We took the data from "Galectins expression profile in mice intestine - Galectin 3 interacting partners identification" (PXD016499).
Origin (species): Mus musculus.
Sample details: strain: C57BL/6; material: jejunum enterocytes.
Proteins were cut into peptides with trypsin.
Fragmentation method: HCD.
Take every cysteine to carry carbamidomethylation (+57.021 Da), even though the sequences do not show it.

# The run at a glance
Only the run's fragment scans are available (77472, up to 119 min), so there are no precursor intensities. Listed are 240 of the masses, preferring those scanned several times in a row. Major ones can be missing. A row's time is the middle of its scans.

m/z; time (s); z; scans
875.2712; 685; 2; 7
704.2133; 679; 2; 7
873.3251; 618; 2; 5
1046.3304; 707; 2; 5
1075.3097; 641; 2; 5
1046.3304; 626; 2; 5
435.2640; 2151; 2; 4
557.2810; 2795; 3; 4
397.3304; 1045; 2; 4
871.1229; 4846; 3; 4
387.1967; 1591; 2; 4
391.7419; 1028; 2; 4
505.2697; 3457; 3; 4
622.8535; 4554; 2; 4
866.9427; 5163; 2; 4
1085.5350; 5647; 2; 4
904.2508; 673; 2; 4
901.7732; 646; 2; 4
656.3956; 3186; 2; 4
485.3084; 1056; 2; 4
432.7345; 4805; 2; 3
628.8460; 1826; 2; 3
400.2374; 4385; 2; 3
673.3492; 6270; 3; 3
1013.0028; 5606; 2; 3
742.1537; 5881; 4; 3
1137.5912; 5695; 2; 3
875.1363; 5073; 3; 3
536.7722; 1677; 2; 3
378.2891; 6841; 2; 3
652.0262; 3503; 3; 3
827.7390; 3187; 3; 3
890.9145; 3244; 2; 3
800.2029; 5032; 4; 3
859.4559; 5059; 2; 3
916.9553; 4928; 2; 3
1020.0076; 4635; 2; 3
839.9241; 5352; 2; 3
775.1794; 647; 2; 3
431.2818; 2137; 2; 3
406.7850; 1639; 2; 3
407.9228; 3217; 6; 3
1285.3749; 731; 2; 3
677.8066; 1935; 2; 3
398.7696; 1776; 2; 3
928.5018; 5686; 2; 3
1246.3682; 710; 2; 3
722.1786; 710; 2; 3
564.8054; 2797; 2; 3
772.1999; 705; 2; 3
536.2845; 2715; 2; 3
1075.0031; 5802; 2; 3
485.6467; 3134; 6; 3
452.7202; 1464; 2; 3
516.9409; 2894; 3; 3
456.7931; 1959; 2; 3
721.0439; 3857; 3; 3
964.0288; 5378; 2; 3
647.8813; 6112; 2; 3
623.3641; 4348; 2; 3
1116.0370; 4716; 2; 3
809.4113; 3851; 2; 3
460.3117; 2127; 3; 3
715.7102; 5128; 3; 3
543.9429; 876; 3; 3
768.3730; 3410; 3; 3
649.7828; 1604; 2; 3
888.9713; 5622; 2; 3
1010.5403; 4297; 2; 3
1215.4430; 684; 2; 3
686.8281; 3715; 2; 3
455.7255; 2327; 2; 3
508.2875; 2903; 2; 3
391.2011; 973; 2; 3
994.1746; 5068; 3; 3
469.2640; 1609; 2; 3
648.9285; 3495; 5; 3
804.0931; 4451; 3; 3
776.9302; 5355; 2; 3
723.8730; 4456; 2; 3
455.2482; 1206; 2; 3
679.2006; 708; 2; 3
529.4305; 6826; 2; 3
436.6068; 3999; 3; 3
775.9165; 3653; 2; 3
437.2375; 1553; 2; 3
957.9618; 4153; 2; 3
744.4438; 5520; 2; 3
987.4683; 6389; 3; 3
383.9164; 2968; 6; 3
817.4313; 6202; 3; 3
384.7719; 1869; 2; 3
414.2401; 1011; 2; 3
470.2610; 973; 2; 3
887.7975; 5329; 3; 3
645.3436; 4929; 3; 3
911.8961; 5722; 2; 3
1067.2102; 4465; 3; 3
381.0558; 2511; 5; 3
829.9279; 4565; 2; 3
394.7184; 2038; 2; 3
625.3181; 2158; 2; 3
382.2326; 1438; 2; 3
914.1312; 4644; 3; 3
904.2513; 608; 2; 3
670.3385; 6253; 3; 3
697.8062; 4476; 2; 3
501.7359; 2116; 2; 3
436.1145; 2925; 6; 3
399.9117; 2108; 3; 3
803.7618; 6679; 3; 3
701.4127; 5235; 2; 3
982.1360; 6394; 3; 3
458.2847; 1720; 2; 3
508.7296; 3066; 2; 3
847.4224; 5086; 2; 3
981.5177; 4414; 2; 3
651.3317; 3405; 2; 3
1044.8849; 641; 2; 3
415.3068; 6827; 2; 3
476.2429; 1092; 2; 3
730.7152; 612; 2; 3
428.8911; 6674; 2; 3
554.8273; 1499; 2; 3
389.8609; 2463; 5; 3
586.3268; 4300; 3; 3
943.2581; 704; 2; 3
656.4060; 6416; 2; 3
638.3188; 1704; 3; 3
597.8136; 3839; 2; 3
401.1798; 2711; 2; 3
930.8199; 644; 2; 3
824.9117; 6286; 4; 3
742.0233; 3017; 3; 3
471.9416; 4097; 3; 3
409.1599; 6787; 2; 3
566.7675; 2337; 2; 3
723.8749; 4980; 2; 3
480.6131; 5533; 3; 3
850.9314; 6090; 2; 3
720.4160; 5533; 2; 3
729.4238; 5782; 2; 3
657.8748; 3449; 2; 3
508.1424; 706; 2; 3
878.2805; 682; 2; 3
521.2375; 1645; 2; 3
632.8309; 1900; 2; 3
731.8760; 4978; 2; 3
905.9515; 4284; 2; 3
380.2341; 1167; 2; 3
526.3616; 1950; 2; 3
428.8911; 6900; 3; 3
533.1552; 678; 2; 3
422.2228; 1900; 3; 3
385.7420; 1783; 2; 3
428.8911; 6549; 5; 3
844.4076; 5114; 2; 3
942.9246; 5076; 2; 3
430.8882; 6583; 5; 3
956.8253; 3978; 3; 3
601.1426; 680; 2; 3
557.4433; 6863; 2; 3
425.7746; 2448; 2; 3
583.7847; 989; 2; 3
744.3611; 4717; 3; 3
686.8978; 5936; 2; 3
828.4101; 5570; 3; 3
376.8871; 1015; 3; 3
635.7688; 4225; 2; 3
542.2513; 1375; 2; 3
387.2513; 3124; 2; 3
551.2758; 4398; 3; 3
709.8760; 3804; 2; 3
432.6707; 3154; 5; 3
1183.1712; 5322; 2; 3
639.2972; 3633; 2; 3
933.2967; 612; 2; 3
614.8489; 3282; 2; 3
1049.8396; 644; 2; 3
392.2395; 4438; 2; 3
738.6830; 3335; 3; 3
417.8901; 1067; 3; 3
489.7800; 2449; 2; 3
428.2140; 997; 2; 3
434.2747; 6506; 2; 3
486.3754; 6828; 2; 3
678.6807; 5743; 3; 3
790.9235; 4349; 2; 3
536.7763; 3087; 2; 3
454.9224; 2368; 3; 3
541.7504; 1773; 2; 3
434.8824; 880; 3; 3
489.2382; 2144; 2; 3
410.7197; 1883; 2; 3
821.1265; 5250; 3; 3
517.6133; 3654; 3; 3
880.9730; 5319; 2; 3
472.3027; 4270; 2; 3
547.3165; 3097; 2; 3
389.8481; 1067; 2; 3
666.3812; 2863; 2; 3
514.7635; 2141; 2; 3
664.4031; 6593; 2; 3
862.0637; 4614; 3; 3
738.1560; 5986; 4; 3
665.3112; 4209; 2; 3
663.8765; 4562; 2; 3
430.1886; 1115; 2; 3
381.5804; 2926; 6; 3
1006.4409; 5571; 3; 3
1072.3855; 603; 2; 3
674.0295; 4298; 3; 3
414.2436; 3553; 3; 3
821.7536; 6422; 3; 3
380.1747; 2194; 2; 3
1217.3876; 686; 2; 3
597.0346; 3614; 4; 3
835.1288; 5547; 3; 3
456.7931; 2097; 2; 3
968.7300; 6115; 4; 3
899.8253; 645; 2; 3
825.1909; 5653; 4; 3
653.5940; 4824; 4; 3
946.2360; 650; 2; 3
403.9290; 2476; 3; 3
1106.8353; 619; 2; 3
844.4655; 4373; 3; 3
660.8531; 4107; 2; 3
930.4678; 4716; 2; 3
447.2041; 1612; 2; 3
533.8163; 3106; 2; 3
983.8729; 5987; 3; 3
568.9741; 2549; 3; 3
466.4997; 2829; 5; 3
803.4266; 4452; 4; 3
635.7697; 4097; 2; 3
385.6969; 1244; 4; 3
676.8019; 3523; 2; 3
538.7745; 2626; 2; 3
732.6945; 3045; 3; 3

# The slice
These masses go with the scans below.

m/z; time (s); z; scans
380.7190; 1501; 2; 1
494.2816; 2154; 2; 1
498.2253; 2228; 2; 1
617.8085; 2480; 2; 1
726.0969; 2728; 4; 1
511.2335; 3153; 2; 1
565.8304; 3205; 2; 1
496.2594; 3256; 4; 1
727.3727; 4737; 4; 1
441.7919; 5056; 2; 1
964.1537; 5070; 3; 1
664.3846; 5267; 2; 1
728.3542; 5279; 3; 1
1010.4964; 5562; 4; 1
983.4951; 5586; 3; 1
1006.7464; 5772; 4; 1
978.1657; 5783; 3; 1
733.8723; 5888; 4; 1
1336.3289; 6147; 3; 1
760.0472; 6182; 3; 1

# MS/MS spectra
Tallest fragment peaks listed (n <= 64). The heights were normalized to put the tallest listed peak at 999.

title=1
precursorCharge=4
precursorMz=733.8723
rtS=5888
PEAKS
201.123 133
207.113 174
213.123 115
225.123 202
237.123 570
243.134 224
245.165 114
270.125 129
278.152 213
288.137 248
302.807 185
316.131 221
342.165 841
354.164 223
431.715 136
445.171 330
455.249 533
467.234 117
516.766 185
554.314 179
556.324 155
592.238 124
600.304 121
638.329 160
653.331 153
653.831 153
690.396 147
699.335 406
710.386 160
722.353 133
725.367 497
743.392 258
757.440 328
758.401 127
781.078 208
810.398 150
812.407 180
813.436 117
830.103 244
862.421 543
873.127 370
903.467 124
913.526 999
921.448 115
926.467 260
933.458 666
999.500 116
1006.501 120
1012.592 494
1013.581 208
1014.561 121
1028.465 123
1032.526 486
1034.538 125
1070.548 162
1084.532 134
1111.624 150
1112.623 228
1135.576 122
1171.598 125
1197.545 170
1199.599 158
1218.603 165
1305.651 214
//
Explained peaks:
278.15 → y2 +MK
638.33 → y6
725.37 → y7 +S
862.42 → y8 +H
431.72 → y8 2+
933.46 → y9 +A
467.23 → y9 2+
1032.53 → y10 +V
516.77 → y10 2+
1305.65 → y13 +SSV
653.33 → y13 2+
743.39 → y22 3+
781.08 → y23 3+ +L
830.10 → y24 3+ +F
873.13 → y25 3+ +E
926.47 → y26 3+ +C
316.13 → b2 +[Acetyl]-IC
445.17 → b3 +E
592.24 → b4 +F
722.35 → b12 2+
999.50 → y20-NH3 2+
288.14 → a2
653.83 → y13 2+ iso1
Shortlist:
- [Acetyl]-ICEFLGRPLGEEALSSVVAHSAFAAMK (prob. 85%)
- something else (prob. 15%)

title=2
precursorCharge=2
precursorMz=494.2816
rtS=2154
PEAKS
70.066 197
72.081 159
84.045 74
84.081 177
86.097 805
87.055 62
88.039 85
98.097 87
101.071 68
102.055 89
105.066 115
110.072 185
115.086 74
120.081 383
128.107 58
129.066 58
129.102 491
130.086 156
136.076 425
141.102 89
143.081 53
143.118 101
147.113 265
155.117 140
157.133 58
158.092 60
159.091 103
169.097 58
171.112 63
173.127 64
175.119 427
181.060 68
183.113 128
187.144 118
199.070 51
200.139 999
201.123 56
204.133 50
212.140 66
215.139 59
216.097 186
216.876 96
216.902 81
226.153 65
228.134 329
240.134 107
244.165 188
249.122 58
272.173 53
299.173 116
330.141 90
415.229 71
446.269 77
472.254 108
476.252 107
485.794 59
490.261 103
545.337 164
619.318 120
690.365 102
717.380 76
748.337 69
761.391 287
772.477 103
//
Explained peaks:
175.12 → y1 +R
446.27 → y4 +LSA
545.34 → y5 +V
772.48 → y7 +NI
216.10 → b2 +SQ
330.14 → b3 +N
158.09 → y1-NH3
199.07 → b2-NH3
72.08 → imm V
84.05 → imm Q-NH3
86.10 → imm L/I
87.06 → imm N
101.07 → imm Q
Shortlist:
- SQNIVLSAR (prob. 99%)

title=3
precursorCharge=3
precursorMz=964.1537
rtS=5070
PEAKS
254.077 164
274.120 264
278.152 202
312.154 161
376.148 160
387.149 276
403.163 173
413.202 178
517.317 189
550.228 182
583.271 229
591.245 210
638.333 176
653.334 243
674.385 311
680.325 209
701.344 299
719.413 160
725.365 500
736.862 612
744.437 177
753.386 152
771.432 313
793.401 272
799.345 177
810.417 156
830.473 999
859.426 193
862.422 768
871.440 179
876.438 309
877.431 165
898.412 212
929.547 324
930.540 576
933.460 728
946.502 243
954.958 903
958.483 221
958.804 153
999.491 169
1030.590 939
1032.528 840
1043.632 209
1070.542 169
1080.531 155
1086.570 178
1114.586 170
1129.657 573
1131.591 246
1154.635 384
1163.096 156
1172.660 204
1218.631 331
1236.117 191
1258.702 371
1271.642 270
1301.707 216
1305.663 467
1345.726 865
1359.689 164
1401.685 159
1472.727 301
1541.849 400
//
Compared with scan 1, the neutral mass is about 42.02 Da lighter. The peaks in common include scan 1's y2, y6, y7, y8, y9, y10, y13 and y13 2+. Shifted by that mass, divided by the ion's charge: scan 1's b4 to 550.23, b12 2+ to 701.34.
Explained peaks:
278.15 → y2 +MK
638.33 → y6
725.37 → y7 +S
862.42 → y8 +H
933.46 → y9 +A
1032.53 → y10 +V
1131.59 → y11 +V
1218.63 → y12 +S
1305.66 → y13 +S
653.33 → y13 2+
1114.59 → y22 2+
274.12 → b2 +IC
403.16 → b3 +E
550.23 → b4 +F
876.44 → b7 +LGR
1086.57 → b9 +PL
1401.69 → b12 +GEE
701.34 → b12 2+
1472.73 → b13 +A
736.86 → b13 2+
793.40 → b14 2+ +L
1236.12 → b23 2+
1271.64 → b24 2+ +A
999.49 → y20-NH3 2+
871.44 → b16-H2O 2+
958.48 → precursor-NH3 3+
387.15 → internal GEEA
Shortlist:
- ICEFLGRPLGEEALSSVVAHSAFAAMK (prob. 99%)

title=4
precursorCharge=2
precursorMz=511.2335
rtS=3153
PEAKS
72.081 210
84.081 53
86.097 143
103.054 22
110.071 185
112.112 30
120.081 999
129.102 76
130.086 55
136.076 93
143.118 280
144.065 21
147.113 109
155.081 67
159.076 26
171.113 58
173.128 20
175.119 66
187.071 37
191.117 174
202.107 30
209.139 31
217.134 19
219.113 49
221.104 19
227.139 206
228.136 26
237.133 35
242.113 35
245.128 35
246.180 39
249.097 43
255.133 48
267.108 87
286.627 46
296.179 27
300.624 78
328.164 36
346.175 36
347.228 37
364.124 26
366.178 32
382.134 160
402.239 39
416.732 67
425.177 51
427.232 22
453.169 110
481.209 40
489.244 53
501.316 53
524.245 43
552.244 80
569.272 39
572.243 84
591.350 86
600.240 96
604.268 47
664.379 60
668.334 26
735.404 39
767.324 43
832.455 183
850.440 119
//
Explained peaks:
175.12 → y1 +R
489.24 → y5
245.13 → y5 2+
767.32 → y7 +YD
255.13 → b2 +[Delta:H(2)C(2)]-DL
604.27 → b5 +YDA
227.14 → a2
86.10 → imm L/I
136.08 → imm Y
Shortlist:
- [Delta:H(2)C(2)]-DLYDAGEGR (prob. 30%)
- something else (prob. 70%)

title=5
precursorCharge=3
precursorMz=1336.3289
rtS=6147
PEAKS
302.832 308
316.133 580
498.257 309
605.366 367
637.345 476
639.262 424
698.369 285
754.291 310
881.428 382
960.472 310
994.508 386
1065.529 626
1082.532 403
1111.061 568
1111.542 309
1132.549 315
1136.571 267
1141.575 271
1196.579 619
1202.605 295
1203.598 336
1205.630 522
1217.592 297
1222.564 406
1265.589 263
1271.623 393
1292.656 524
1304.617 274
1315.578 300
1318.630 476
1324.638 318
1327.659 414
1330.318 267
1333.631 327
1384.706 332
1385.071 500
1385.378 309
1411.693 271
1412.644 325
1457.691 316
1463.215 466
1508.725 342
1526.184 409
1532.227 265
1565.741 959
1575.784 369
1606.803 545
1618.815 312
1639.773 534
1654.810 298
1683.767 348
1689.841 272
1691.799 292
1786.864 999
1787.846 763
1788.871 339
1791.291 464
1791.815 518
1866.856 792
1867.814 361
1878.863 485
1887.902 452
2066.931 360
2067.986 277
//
Explained peaks:
498.26 → y4
698.37 → y6 +SI
960.47 → y8 +FD
1202.61 → y10 +EL
1333.63 → y11 +M
1786.86 → y15
1887.90 → y16 +T
1463.22 → y26 2+
1618.82 → y29 2+ +SSH
1082.53 → b11
1292.66 → b13 +PL
1878.86 → b19
1111.06 → b22 2+ +IKT
1689.84 → b32-H2O 2+
1330.32 → precursor-H2O 3+
Shortlist:
- VMAVDALASSHPLSSPADEIKTPDQIMELFDSITYSK (prob. 90%)

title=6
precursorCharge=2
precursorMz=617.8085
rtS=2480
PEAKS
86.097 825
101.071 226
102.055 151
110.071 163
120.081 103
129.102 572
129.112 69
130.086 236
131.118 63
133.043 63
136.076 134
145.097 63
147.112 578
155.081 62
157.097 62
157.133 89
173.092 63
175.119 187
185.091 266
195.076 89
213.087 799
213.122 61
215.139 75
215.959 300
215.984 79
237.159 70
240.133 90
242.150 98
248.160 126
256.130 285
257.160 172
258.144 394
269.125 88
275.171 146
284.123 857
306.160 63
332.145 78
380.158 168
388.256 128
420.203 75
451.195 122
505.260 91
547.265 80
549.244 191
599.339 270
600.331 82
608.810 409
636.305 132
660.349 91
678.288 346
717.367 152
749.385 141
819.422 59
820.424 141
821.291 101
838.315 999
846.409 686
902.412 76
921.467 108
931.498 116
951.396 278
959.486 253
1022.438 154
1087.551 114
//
Explained peaks:
147.11 → y1 +K
505.26 → y5
636.31 → y6 +M
749.39 → y7 +L
820.42 → y8 +A
921.47 → y9 +T
129.10 → y1-H2O
130.09 → y1-NH3
258.14 → y2-H2O
101.07 → a1
608.81 → precursor-H2O 2+
86.10 → imm L/I
102.06 → imm E
Shortlist:
- QGGATALMSAAEK (prob. 99%)
Likely also present: RNEFLGELQK, 2+, precursor 617.33. Ions: y2 275.17, y3 388.26, b4 547.27, b5 660.35, b6 717.37, b7 846.41, b8 959.49, b9 1087.55

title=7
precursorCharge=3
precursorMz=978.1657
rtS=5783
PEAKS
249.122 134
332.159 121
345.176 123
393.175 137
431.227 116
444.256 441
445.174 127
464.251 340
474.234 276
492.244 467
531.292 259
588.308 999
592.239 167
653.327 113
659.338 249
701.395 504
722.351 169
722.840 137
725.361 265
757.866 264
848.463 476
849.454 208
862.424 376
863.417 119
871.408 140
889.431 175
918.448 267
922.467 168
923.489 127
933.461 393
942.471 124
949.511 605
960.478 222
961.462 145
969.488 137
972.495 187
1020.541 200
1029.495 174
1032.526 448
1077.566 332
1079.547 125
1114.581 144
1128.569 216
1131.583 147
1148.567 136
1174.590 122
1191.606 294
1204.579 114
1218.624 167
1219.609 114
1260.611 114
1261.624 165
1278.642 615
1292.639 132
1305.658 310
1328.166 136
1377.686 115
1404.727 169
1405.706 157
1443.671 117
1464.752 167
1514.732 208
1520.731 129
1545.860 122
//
The same neutral mass as scan 1, in a different charge state, but 2 min earlier. The peaks in common include that scan's b4, b12 2+, y7, y8, y9, y10, y13 and y13 2+.
Explained peaks:
725.36 → y7
862.42 → y8 +H
933.46 → y9 +A
1032.53 → y10 +V
1131.58 → y11 +V
1218.62 → y12 +S
1305.66 → y13 +S
653.33 → y13 2+
1114.58 → y22 2+
445.17 → b3 +[Acetyl]-ICE
592.24 → b4 +F
918.45 → b7 +LGR
1128.57 → b9 +PL
1443.67 → b12 +GEE
722.35 → b12 2+
1514.73 → b13 +A
757.87 → b13 2+
1292.64 → b24 2+
1328.17 → b25 2+ +A
332.16 → y3-NH3
1077.57 → y21-NH3 2+
942.47 → b17-NH3 2+
1174.59 → b22-H2O 2+
972.50 → precursor-NH3 3+
Shortlist:
- [Acetyl]-ICEFLGRPLGEEALSSVVAHSAFAAMK (prob. 70%)
- something else (prob. 30%)

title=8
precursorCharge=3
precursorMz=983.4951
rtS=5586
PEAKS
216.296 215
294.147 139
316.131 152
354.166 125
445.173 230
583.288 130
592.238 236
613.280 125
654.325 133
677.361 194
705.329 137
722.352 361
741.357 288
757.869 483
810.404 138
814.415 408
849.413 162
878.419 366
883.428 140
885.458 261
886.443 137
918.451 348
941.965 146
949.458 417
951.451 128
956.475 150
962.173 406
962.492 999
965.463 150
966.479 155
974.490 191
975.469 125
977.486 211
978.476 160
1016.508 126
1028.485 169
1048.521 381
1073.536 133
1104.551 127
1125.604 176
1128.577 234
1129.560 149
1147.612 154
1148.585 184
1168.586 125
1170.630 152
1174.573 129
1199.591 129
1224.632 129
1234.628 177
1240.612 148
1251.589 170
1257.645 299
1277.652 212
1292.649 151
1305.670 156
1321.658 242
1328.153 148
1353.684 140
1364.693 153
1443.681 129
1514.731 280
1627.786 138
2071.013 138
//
Against scan 1, this peptide measures about 16.00 Da heavier. Recurring here: that scan's b2, b3, b4 and b12 2+. Moved by the same mass: scan 1's y2 to 294.15, y6 to 654.33, y7 to 741.36, y8 to 878.42, y9 to 949.46.
Explained peaks:
294.15 → y2 +M[Oxidation]K
583.29 → y5 +FAA
654.33 → y6 +A
741.36 → y7 +S
878.42 → y8 +H
949.46 → y9 +A
1048.52 → y10 +V
1147.61 → y11 +V
1234.63 → y12 +S
1321.66 → y13 +S
316.13 → b2 +[Acetyl]-IC
445.17 → b3 +E
592.24 → b4 +F
705.33 → b5 +L
918.45 → b7 +GR
1128.58 → b9 +PL
1443.68 → b12 +GEE
722.35 → b12 2+
1514.73 → b13 +A
757.87 → b13 2+
1627.79 → b14 +L
814.42 → b14 2+
2071.01 → b19
1104.55 → b20 2+ +H
1292.65 → b24 2+
1328.15 → b25 2+ +A
677.36 → y7-CH4SO
885.46 → y9-CH4SO
1129.56 → y11-H2O
1170.63 → y12-CH4SO
1168.59 → b10-NH3
849.41 → b15-NH3 2+
941.97 → b17-H2O 2+
1174.57 → b22-H2O 2+
977.49 → precursor-H2O 3+
Shortlist:
- [Acetyl]-ICEFLGRPLGEEALSSVVAHSAFAAM[Oxidation]K (prob. 85%)
- something else (prob. 15%)

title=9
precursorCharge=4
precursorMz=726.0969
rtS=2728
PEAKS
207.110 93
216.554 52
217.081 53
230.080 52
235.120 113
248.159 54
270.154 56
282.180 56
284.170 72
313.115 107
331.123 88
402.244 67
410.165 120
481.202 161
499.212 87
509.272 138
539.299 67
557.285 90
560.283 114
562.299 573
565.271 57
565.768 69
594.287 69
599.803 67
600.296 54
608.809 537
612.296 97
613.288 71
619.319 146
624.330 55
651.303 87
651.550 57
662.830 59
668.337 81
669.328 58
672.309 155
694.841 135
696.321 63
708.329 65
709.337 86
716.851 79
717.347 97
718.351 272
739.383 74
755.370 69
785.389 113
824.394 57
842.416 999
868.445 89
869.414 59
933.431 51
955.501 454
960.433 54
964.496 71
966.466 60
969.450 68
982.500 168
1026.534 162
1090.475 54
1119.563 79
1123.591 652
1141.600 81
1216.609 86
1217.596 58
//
Explained peaks:
402.24 → y4
539.30 → y5 +H
270.15 → y5 2+
668.34 → y6 +E
739.38 → y7 +A
964.50 → y9 +PQ
662.83 → y12 2+ +CLS
1090.48 → y21 2+
651.30 → y24 4+ +HWV
966.47 → b8
969.45 → b18 2+
282.18 → b3-H2O
960.43 → b18-H2O 2+
651.55 → y24 4+ iso1
Shortlist:
- VTVHWVDEAGASSTHCLSPQAEHAGVR (prob. 90%)

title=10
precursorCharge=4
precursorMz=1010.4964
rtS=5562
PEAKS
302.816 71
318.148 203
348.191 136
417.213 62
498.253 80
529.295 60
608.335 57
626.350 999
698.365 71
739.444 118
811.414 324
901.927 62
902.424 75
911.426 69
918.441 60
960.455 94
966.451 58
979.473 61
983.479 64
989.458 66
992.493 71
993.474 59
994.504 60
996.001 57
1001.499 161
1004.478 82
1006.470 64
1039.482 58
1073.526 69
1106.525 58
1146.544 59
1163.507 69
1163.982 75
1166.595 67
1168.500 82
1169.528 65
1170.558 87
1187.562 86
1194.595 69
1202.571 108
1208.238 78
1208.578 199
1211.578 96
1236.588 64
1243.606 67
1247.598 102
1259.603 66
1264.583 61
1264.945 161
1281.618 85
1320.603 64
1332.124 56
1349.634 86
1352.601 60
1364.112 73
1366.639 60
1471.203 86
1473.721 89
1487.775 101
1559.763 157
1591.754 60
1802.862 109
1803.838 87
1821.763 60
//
Compared with scan 5, the neutral mass is about 31.99 Da heavier. Shared peaks include that scan's y4, y6 and y8.
Explained peaks:
498.25 → y4
698.37 → y6 +SI
960.46 → y8 +FD
1073.53 → y9 +L
1202.57 → y10 +E
1349.63 → y11 +M[Oxidation]
1802.86 → y15
901.93 → y15 2+
1471.20 → y26 2+
1208.24 → y33 3+
1264.95 → y35 3+ +AV
318.15 → b3 +VM[Oxidation]A
417.21 → b4 +V
1004.48 → b20 2+
989.46 → b28 3+
902.42 → y15 2+ iso1
1208.58 → y33 3+ iso1
Shortlist:
- VM[Oxidation]AVDALASSHPLSSPADEIKTPDQIM[Oxidation]ELFDSITYSK (prob. 90%)

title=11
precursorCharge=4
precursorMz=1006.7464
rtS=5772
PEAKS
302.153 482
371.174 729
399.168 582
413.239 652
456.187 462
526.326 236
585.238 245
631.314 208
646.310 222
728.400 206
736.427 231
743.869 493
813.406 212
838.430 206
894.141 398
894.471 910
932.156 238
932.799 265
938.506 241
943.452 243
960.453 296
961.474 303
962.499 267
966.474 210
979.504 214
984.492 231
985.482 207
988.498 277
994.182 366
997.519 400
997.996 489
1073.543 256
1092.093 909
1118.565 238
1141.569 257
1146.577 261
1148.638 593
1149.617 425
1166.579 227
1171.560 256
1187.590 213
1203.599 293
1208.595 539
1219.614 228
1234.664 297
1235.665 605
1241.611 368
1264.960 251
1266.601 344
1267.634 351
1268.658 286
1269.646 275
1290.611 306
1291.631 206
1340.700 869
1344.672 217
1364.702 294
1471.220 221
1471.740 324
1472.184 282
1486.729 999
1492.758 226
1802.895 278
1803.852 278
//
Explained peaks:
813.41 → y7
960.45 → y8 +F
1073.54 → y9 +L
1471.22 → y26 2+
1264.96 → y35 3+
302.15 → b3 +VMA
943.45 → y8-NH3
1802.90 → y33-H2O 2+
1208.60 → b24-NH3 2+
Shortlist:
- VMAVDALASSHPLSSPADEIKTPDQIM[Oxidation]ELFDSITYSK isolated at M+1 (prob. 45%)
- something else (prob. 55%)

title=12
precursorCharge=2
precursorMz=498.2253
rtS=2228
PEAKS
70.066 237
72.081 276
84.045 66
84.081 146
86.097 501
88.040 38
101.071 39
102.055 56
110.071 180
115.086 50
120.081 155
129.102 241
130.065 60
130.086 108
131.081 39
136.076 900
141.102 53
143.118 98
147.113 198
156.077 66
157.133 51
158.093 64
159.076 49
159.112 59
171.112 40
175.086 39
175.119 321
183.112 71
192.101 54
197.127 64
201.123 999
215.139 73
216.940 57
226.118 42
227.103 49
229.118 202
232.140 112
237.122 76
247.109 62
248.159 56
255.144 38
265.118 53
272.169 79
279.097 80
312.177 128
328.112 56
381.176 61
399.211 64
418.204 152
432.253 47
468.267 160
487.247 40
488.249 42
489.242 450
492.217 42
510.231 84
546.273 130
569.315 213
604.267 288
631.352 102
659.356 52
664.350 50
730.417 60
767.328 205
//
Explained peaks:
175.12 → y1 +R
232.14 → y2 +G
418.20 → y4 +GE
489.24 → y5 +A
604.27 → y6 +D
767.33 → y7 +Y
229.12 → b2 +DL
158.09 → y1-NH3
88.04 → a1
201.12 → a2
279.10 → internal YD
84.05 → imm E-H2O
86.10 → imm L/I
102.06 → imm E
136.08 → imm Y
Shortlist:
- DLYDAGEGR (prob. 99%)

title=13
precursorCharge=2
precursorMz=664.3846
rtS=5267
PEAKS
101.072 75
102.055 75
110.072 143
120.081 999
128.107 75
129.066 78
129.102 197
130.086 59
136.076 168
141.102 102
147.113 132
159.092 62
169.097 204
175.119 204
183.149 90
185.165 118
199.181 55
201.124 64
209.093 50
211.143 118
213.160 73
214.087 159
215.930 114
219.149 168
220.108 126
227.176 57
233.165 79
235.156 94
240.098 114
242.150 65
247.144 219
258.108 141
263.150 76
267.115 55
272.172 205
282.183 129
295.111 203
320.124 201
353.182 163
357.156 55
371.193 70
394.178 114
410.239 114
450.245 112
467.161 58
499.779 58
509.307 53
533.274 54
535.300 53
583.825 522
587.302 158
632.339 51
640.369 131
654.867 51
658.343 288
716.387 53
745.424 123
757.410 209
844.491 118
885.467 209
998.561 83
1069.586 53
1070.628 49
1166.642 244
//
Explained peaks:
147.11 → y1 +K
533.27 → y4 +EWA
632.34 → y5 +V
745.42 → y6 +L
844.49 → y7 +V
258.11 → b2 +EQ
371.19 → b3 +L
129.10 → y1-H2O
130.09 → y1-NH3
201.12 → y2-NH3
240.10 → b2-H2O
353.18 → b3-H2O
102.06 → a1
101.07 → imm Q
159.09 → imm W
Shortlist:
- EQLLVLVEWAK (prob. 90%)
Likely also present: GDFM[Oxidation]FVIPALQVAHFQR, 3+, precursor 664.68. Ions: y1 175.12, b3 320.12, y3 450.25, b4 467.16, y4 587.30, y5 658.34, y6 757.41, y7 885.47, y9 1069.59, y10 1166.64

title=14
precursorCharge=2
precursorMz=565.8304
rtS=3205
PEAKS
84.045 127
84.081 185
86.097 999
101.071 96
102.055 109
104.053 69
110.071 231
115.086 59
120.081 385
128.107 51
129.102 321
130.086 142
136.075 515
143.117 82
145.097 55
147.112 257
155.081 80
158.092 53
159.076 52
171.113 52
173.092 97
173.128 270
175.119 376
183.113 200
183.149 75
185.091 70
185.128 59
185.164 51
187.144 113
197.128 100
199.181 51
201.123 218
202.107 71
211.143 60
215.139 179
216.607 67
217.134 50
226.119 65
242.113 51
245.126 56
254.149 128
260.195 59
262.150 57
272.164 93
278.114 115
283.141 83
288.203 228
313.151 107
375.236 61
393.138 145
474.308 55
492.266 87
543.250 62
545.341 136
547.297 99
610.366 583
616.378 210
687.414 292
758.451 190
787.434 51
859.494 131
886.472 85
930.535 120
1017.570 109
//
Explained peaks:
175.12 → y1 +R
262.15 → y2 +S
375.24 → y3 +L
474.31 → y4 +V
545.34 → y5 +A
616.38 → y6 +A
687.41 → y7 +A
758.45 → y8 +A
859.49 → y9 +T
930.54 → y10 +A
1017.57 → y11 +S
201.12 → b2 +IS
272.16 → b3 +A
158.09 → y1-NH3
245.13 → y2-NH3
183.11 → b2-H2O
254.15 → b3-H2O
173.13 → a2
86.10 → imm L/I
Shortlist:
- ISATAAAAVLSR (prob. 99%)

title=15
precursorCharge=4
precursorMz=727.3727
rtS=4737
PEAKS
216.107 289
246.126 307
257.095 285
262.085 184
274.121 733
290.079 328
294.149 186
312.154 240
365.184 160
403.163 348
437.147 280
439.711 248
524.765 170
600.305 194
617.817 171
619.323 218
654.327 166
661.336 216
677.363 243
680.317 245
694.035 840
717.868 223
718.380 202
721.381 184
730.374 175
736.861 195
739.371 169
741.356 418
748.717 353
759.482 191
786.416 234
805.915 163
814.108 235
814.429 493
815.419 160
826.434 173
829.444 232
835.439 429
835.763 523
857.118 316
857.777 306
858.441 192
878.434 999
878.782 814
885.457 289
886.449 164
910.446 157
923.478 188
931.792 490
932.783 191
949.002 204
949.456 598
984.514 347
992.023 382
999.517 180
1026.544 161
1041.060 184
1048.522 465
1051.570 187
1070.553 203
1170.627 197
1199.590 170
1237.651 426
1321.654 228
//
Relative to scan 3, this peptide measures about 16.02 Da heavier. Recurring here: that scan's b2, b3 and b13 2+. Shifted by that mass, divided by the ion's charge: scan 3's y13 2+ to 661.34.
Explained peaks:
294.15 → y2 +M[Oxidation]K
365.18 → y3 +A
654.33 → y6 +AFA
741.36 → y7 +S
439.71 → y8 2+ +H
949.46 → y9 +A
1048.52 → y10 +V
524.77 → y10 2+
617.82 → y12 2+ +SV
1321.65 → y13 +S
661.34 → y13 2+
717.87 → y14 2+ +L
748.72 → y22 3+
786.42 → y23 3+ +L
835.44 → y24 3+ +F
931.79 → y26 3+ +CE
274.12 → b2 +IC
403.16 → b3 +E
736.86 → b13 2+
677.36 → y7-CH4SO
885.46 → y9-CH4SO
1170.63 → y12-CH4SO
858.44 → b7-H2O
246.13 → a2
262.09 → internal CE-CO
290.08 → internal CE
437.15 → internal CEF
Shortlist:
- ICEFLGRPLGEEALSSVVAHSAFAAM[Oxidation]K (prob. 99%)

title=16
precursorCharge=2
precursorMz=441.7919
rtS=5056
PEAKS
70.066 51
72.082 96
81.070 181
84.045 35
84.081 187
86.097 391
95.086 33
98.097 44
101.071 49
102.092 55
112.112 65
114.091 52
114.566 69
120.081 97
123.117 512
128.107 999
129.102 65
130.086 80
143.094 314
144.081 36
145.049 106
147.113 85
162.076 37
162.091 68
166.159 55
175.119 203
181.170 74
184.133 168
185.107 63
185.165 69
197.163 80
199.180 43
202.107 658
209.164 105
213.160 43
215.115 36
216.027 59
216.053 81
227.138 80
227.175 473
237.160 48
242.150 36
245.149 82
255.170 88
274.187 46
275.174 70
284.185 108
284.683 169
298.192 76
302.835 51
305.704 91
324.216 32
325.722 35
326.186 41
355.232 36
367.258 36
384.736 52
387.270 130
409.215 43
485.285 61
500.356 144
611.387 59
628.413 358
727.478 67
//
Explained peaks:
175.12 → y1 +R
274.19 → y2 +V
387.27 → y3 +L
500.36 → y4 +L
628.41 → y5 +Q
727.48 → y6 +V
255.17 → b2 +[Acetyl]-LV
611.39 → y5-NH3
237.16 → b2-H2O
128.11 → a1
227.18 → a2
355.23 → a3
72.08 → imm V
84.05 → imm Q-NH3
86.10 → imm L/I
101.07 → imm Q
Shortlist:
- [Acetyl]-LVQLLVR (prob. 85%)
- something else (prob. 15%)

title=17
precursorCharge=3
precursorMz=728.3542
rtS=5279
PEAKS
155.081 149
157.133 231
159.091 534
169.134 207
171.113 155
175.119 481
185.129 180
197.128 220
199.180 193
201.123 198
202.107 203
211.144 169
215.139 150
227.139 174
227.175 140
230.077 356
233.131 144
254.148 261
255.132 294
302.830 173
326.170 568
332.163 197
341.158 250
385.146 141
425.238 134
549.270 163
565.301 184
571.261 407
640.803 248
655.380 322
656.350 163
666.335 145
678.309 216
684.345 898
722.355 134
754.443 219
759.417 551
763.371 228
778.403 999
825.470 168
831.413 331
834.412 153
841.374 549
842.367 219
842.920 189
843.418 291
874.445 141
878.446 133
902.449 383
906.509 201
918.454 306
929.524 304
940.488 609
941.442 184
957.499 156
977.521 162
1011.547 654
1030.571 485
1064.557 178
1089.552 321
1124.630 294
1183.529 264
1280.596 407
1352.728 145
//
Explained peaks:
549.27 → y4
678.31 → y5 +E
841.37 → y6 +Y
1280.60 → y10
640.80 → y10 2+
571.26 → b6
684.35 → b7 +L
831.41 → b8 +F
902.45 → b9 +A
666.34 → b7-H2O
656.35 → a7
341.16 → internal PGW
159.09 → imm W
Shortlist:
- HGFSAALFAPGWVYECLEK isolated at M+1 (prob. 90%)

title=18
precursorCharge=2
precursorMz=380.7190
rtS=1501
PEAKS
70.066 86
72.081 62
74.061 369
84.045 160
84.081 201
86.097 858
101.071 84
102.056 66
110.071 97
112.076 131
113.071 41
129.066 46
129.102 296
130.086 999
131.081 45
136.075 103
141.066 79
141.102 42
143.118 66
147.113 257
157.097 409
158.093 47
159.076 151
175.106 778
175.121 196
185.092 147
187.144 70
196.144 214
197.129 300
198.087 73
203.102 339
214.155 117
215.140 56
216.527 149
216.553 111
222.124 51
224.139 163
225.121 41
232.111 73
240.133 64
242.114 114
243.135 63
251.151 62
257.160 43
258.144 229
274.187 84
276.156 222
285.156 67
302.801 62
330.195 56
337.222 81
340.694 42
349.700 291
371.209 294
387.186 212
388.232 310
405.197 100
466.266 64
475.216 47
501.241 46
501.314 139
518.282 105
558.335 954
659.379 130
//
Explained peaks:
175.12 → y1 +R
274.19 → y2 +V
388.23 → y3 +N
501.31 → y4 +I
558.34 → y5 +G
659.38 → y6 +T
330.20 → y6 2+
203.10 → b2 +TT
158.09 → y1-NH3
257.16 → y2-NH3
185.09 → b2-H2O
242.11 → b3-H2O
74.06 → a1
175.11 → a2
131.08 → internal TG-CO
141.07 → internal TG-H2O
159.08 → internal TG
285.16 → internal GIN
72.08 → imm V
86.10 → imm L/I
Shortlist:
- TTGINVR (prob. 99%)

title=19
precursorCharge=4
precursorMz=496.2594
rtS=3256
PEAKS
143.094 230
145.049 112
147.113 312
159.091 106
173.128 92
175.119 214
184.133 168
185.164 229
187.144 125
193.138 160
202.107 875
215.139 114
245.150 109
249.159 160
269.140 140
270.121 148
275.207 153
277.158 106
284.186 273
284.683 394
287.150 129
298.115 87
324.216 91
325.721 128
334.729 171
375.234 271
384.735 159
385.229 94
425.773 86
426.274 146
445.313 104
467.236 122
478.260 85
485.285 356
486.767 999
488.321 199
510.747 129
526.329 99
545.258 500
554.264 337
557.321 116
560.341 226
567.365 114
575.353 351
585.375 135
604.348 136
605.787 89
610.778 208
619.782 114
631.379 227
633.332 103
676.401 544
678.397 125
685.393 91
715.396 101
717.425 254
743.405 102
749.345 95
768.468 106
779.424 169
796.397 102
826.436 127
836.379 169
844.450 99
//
Explained peaks:
147.11 → y1 +K
275.21 → y2 +K
445.31 → y4 +AV
560.34 → y5 +D
631.38 → y6 +A
633.33 → b5
796.40 → b6 +Y
467.24 → b7 2+ +H
510.75 → b8 2+ +S
554.26 → b9 2+ +S
619.78 → b10 2+ +M
545.26 → b9-H2O 2+
610.78 → b10-H2O 2+
Shortlist:
- [Delta:H(2)C(2)]-HLNLEYHSSMIADAVKK (prob. 80%)
- something else (prob. 20%)

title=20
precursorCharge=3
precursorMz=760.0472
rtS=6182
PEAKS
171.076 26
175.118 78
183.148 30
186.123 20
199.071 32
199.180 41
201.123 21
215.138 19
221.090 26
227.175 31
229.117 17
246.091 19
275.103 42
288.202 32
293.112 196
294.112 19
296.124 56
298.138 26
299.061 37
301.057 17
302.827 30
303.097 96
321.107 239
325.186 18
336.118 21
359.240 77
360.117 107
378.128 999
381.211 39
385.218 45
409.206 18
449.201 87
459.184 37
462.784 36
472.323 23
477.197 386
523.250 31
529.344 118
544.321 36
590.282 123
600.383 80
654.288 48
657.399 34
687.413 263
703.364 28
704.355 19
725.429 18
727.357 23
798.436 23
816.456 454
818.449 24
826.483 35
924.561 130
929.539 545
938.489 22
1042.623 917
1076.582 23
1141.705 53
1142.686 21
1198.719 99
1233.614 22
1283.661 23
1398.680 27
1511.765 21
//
Explained peaks:
385.22 → y3 +HTK
725.43 → y6 +NLI
826.48 → y7 +T
1283.66 → y12
1398.68 → y13 +D
1511.77 → y14 +L
199.07 → b2 +[Delta:H(2)C(2)]-DG
296.12 → b3 +P
409.21 → b4 +L
523.25 → b5 +N
654.29 → b6 +M
171.08 → a2
381.21 → a4
Shortlist:
- [Delta:H(2)C(2)]-DGPLNMILDDGGDLTNLIHTK (prob. 35%)
- something else (prob. 65%)

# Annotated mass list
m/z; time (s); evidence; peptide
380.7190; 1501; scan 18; TTGINVR
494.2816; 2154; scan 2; SQNIVLSAR
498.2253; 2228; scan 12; DLYDAGEGR
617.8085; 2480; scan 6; QGGATALMSAAEK
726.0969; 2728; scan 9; VTVHWVDEAGASSTHCLSPQAEHAGVR
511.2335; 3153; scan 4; [Delta:H(2)C(2)]-DLYDAGEGR (only a guess)
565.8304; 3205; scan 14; ISATAAAAVLSR
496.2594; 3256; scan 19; [Delta:H(2)C(2)]-HLNLEYHSSMIADAVKK (uncertain)
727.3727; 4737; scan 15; ICEFLGRPLGEEALSSVVAHSAFAAM[Oxidation]K
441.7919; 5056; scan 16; [Acetyl]-LVQLLVR
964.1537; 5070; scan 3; ICEFLGRPLGEEALSSVVAHSAFAAMK
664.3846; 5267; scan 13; EQLLVLVEWAK
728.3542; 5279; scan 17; HGFSAALFAPGWVYECLEK isolated at M+1
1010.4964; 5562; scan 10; VM[Oxidation]AVDALASSHPLSSPADEIKTPDQIM[Oxidation]ELFDSITYSK
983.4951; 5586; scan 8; [Acetyl]-ICEFLGRPLGEEALSSVVAHSAFAAM[Oxidation]K
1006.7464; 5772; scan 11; VMAVDALASSHPLSSPADEIKTPDQIM[Oxidation]ELFDSITYSK isolated at M+1 (only a guess)
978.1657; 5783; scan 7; [Acetyl]-ICEFLGRPLGEEALSSVVAHSAFAAMK (uncertain)
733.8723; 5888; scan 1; [Acetyl]-ICEFLGRPLGEEALSSVVAHSAFAAMK
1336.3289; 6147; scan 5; VMAVDALASSHPLSSPADEIKTPDQIMELFDSITYSK
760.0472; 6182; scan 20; [Delta:H(2)C(2)]-DGPLNMILDDGGDLTNLIHTK (only a guess)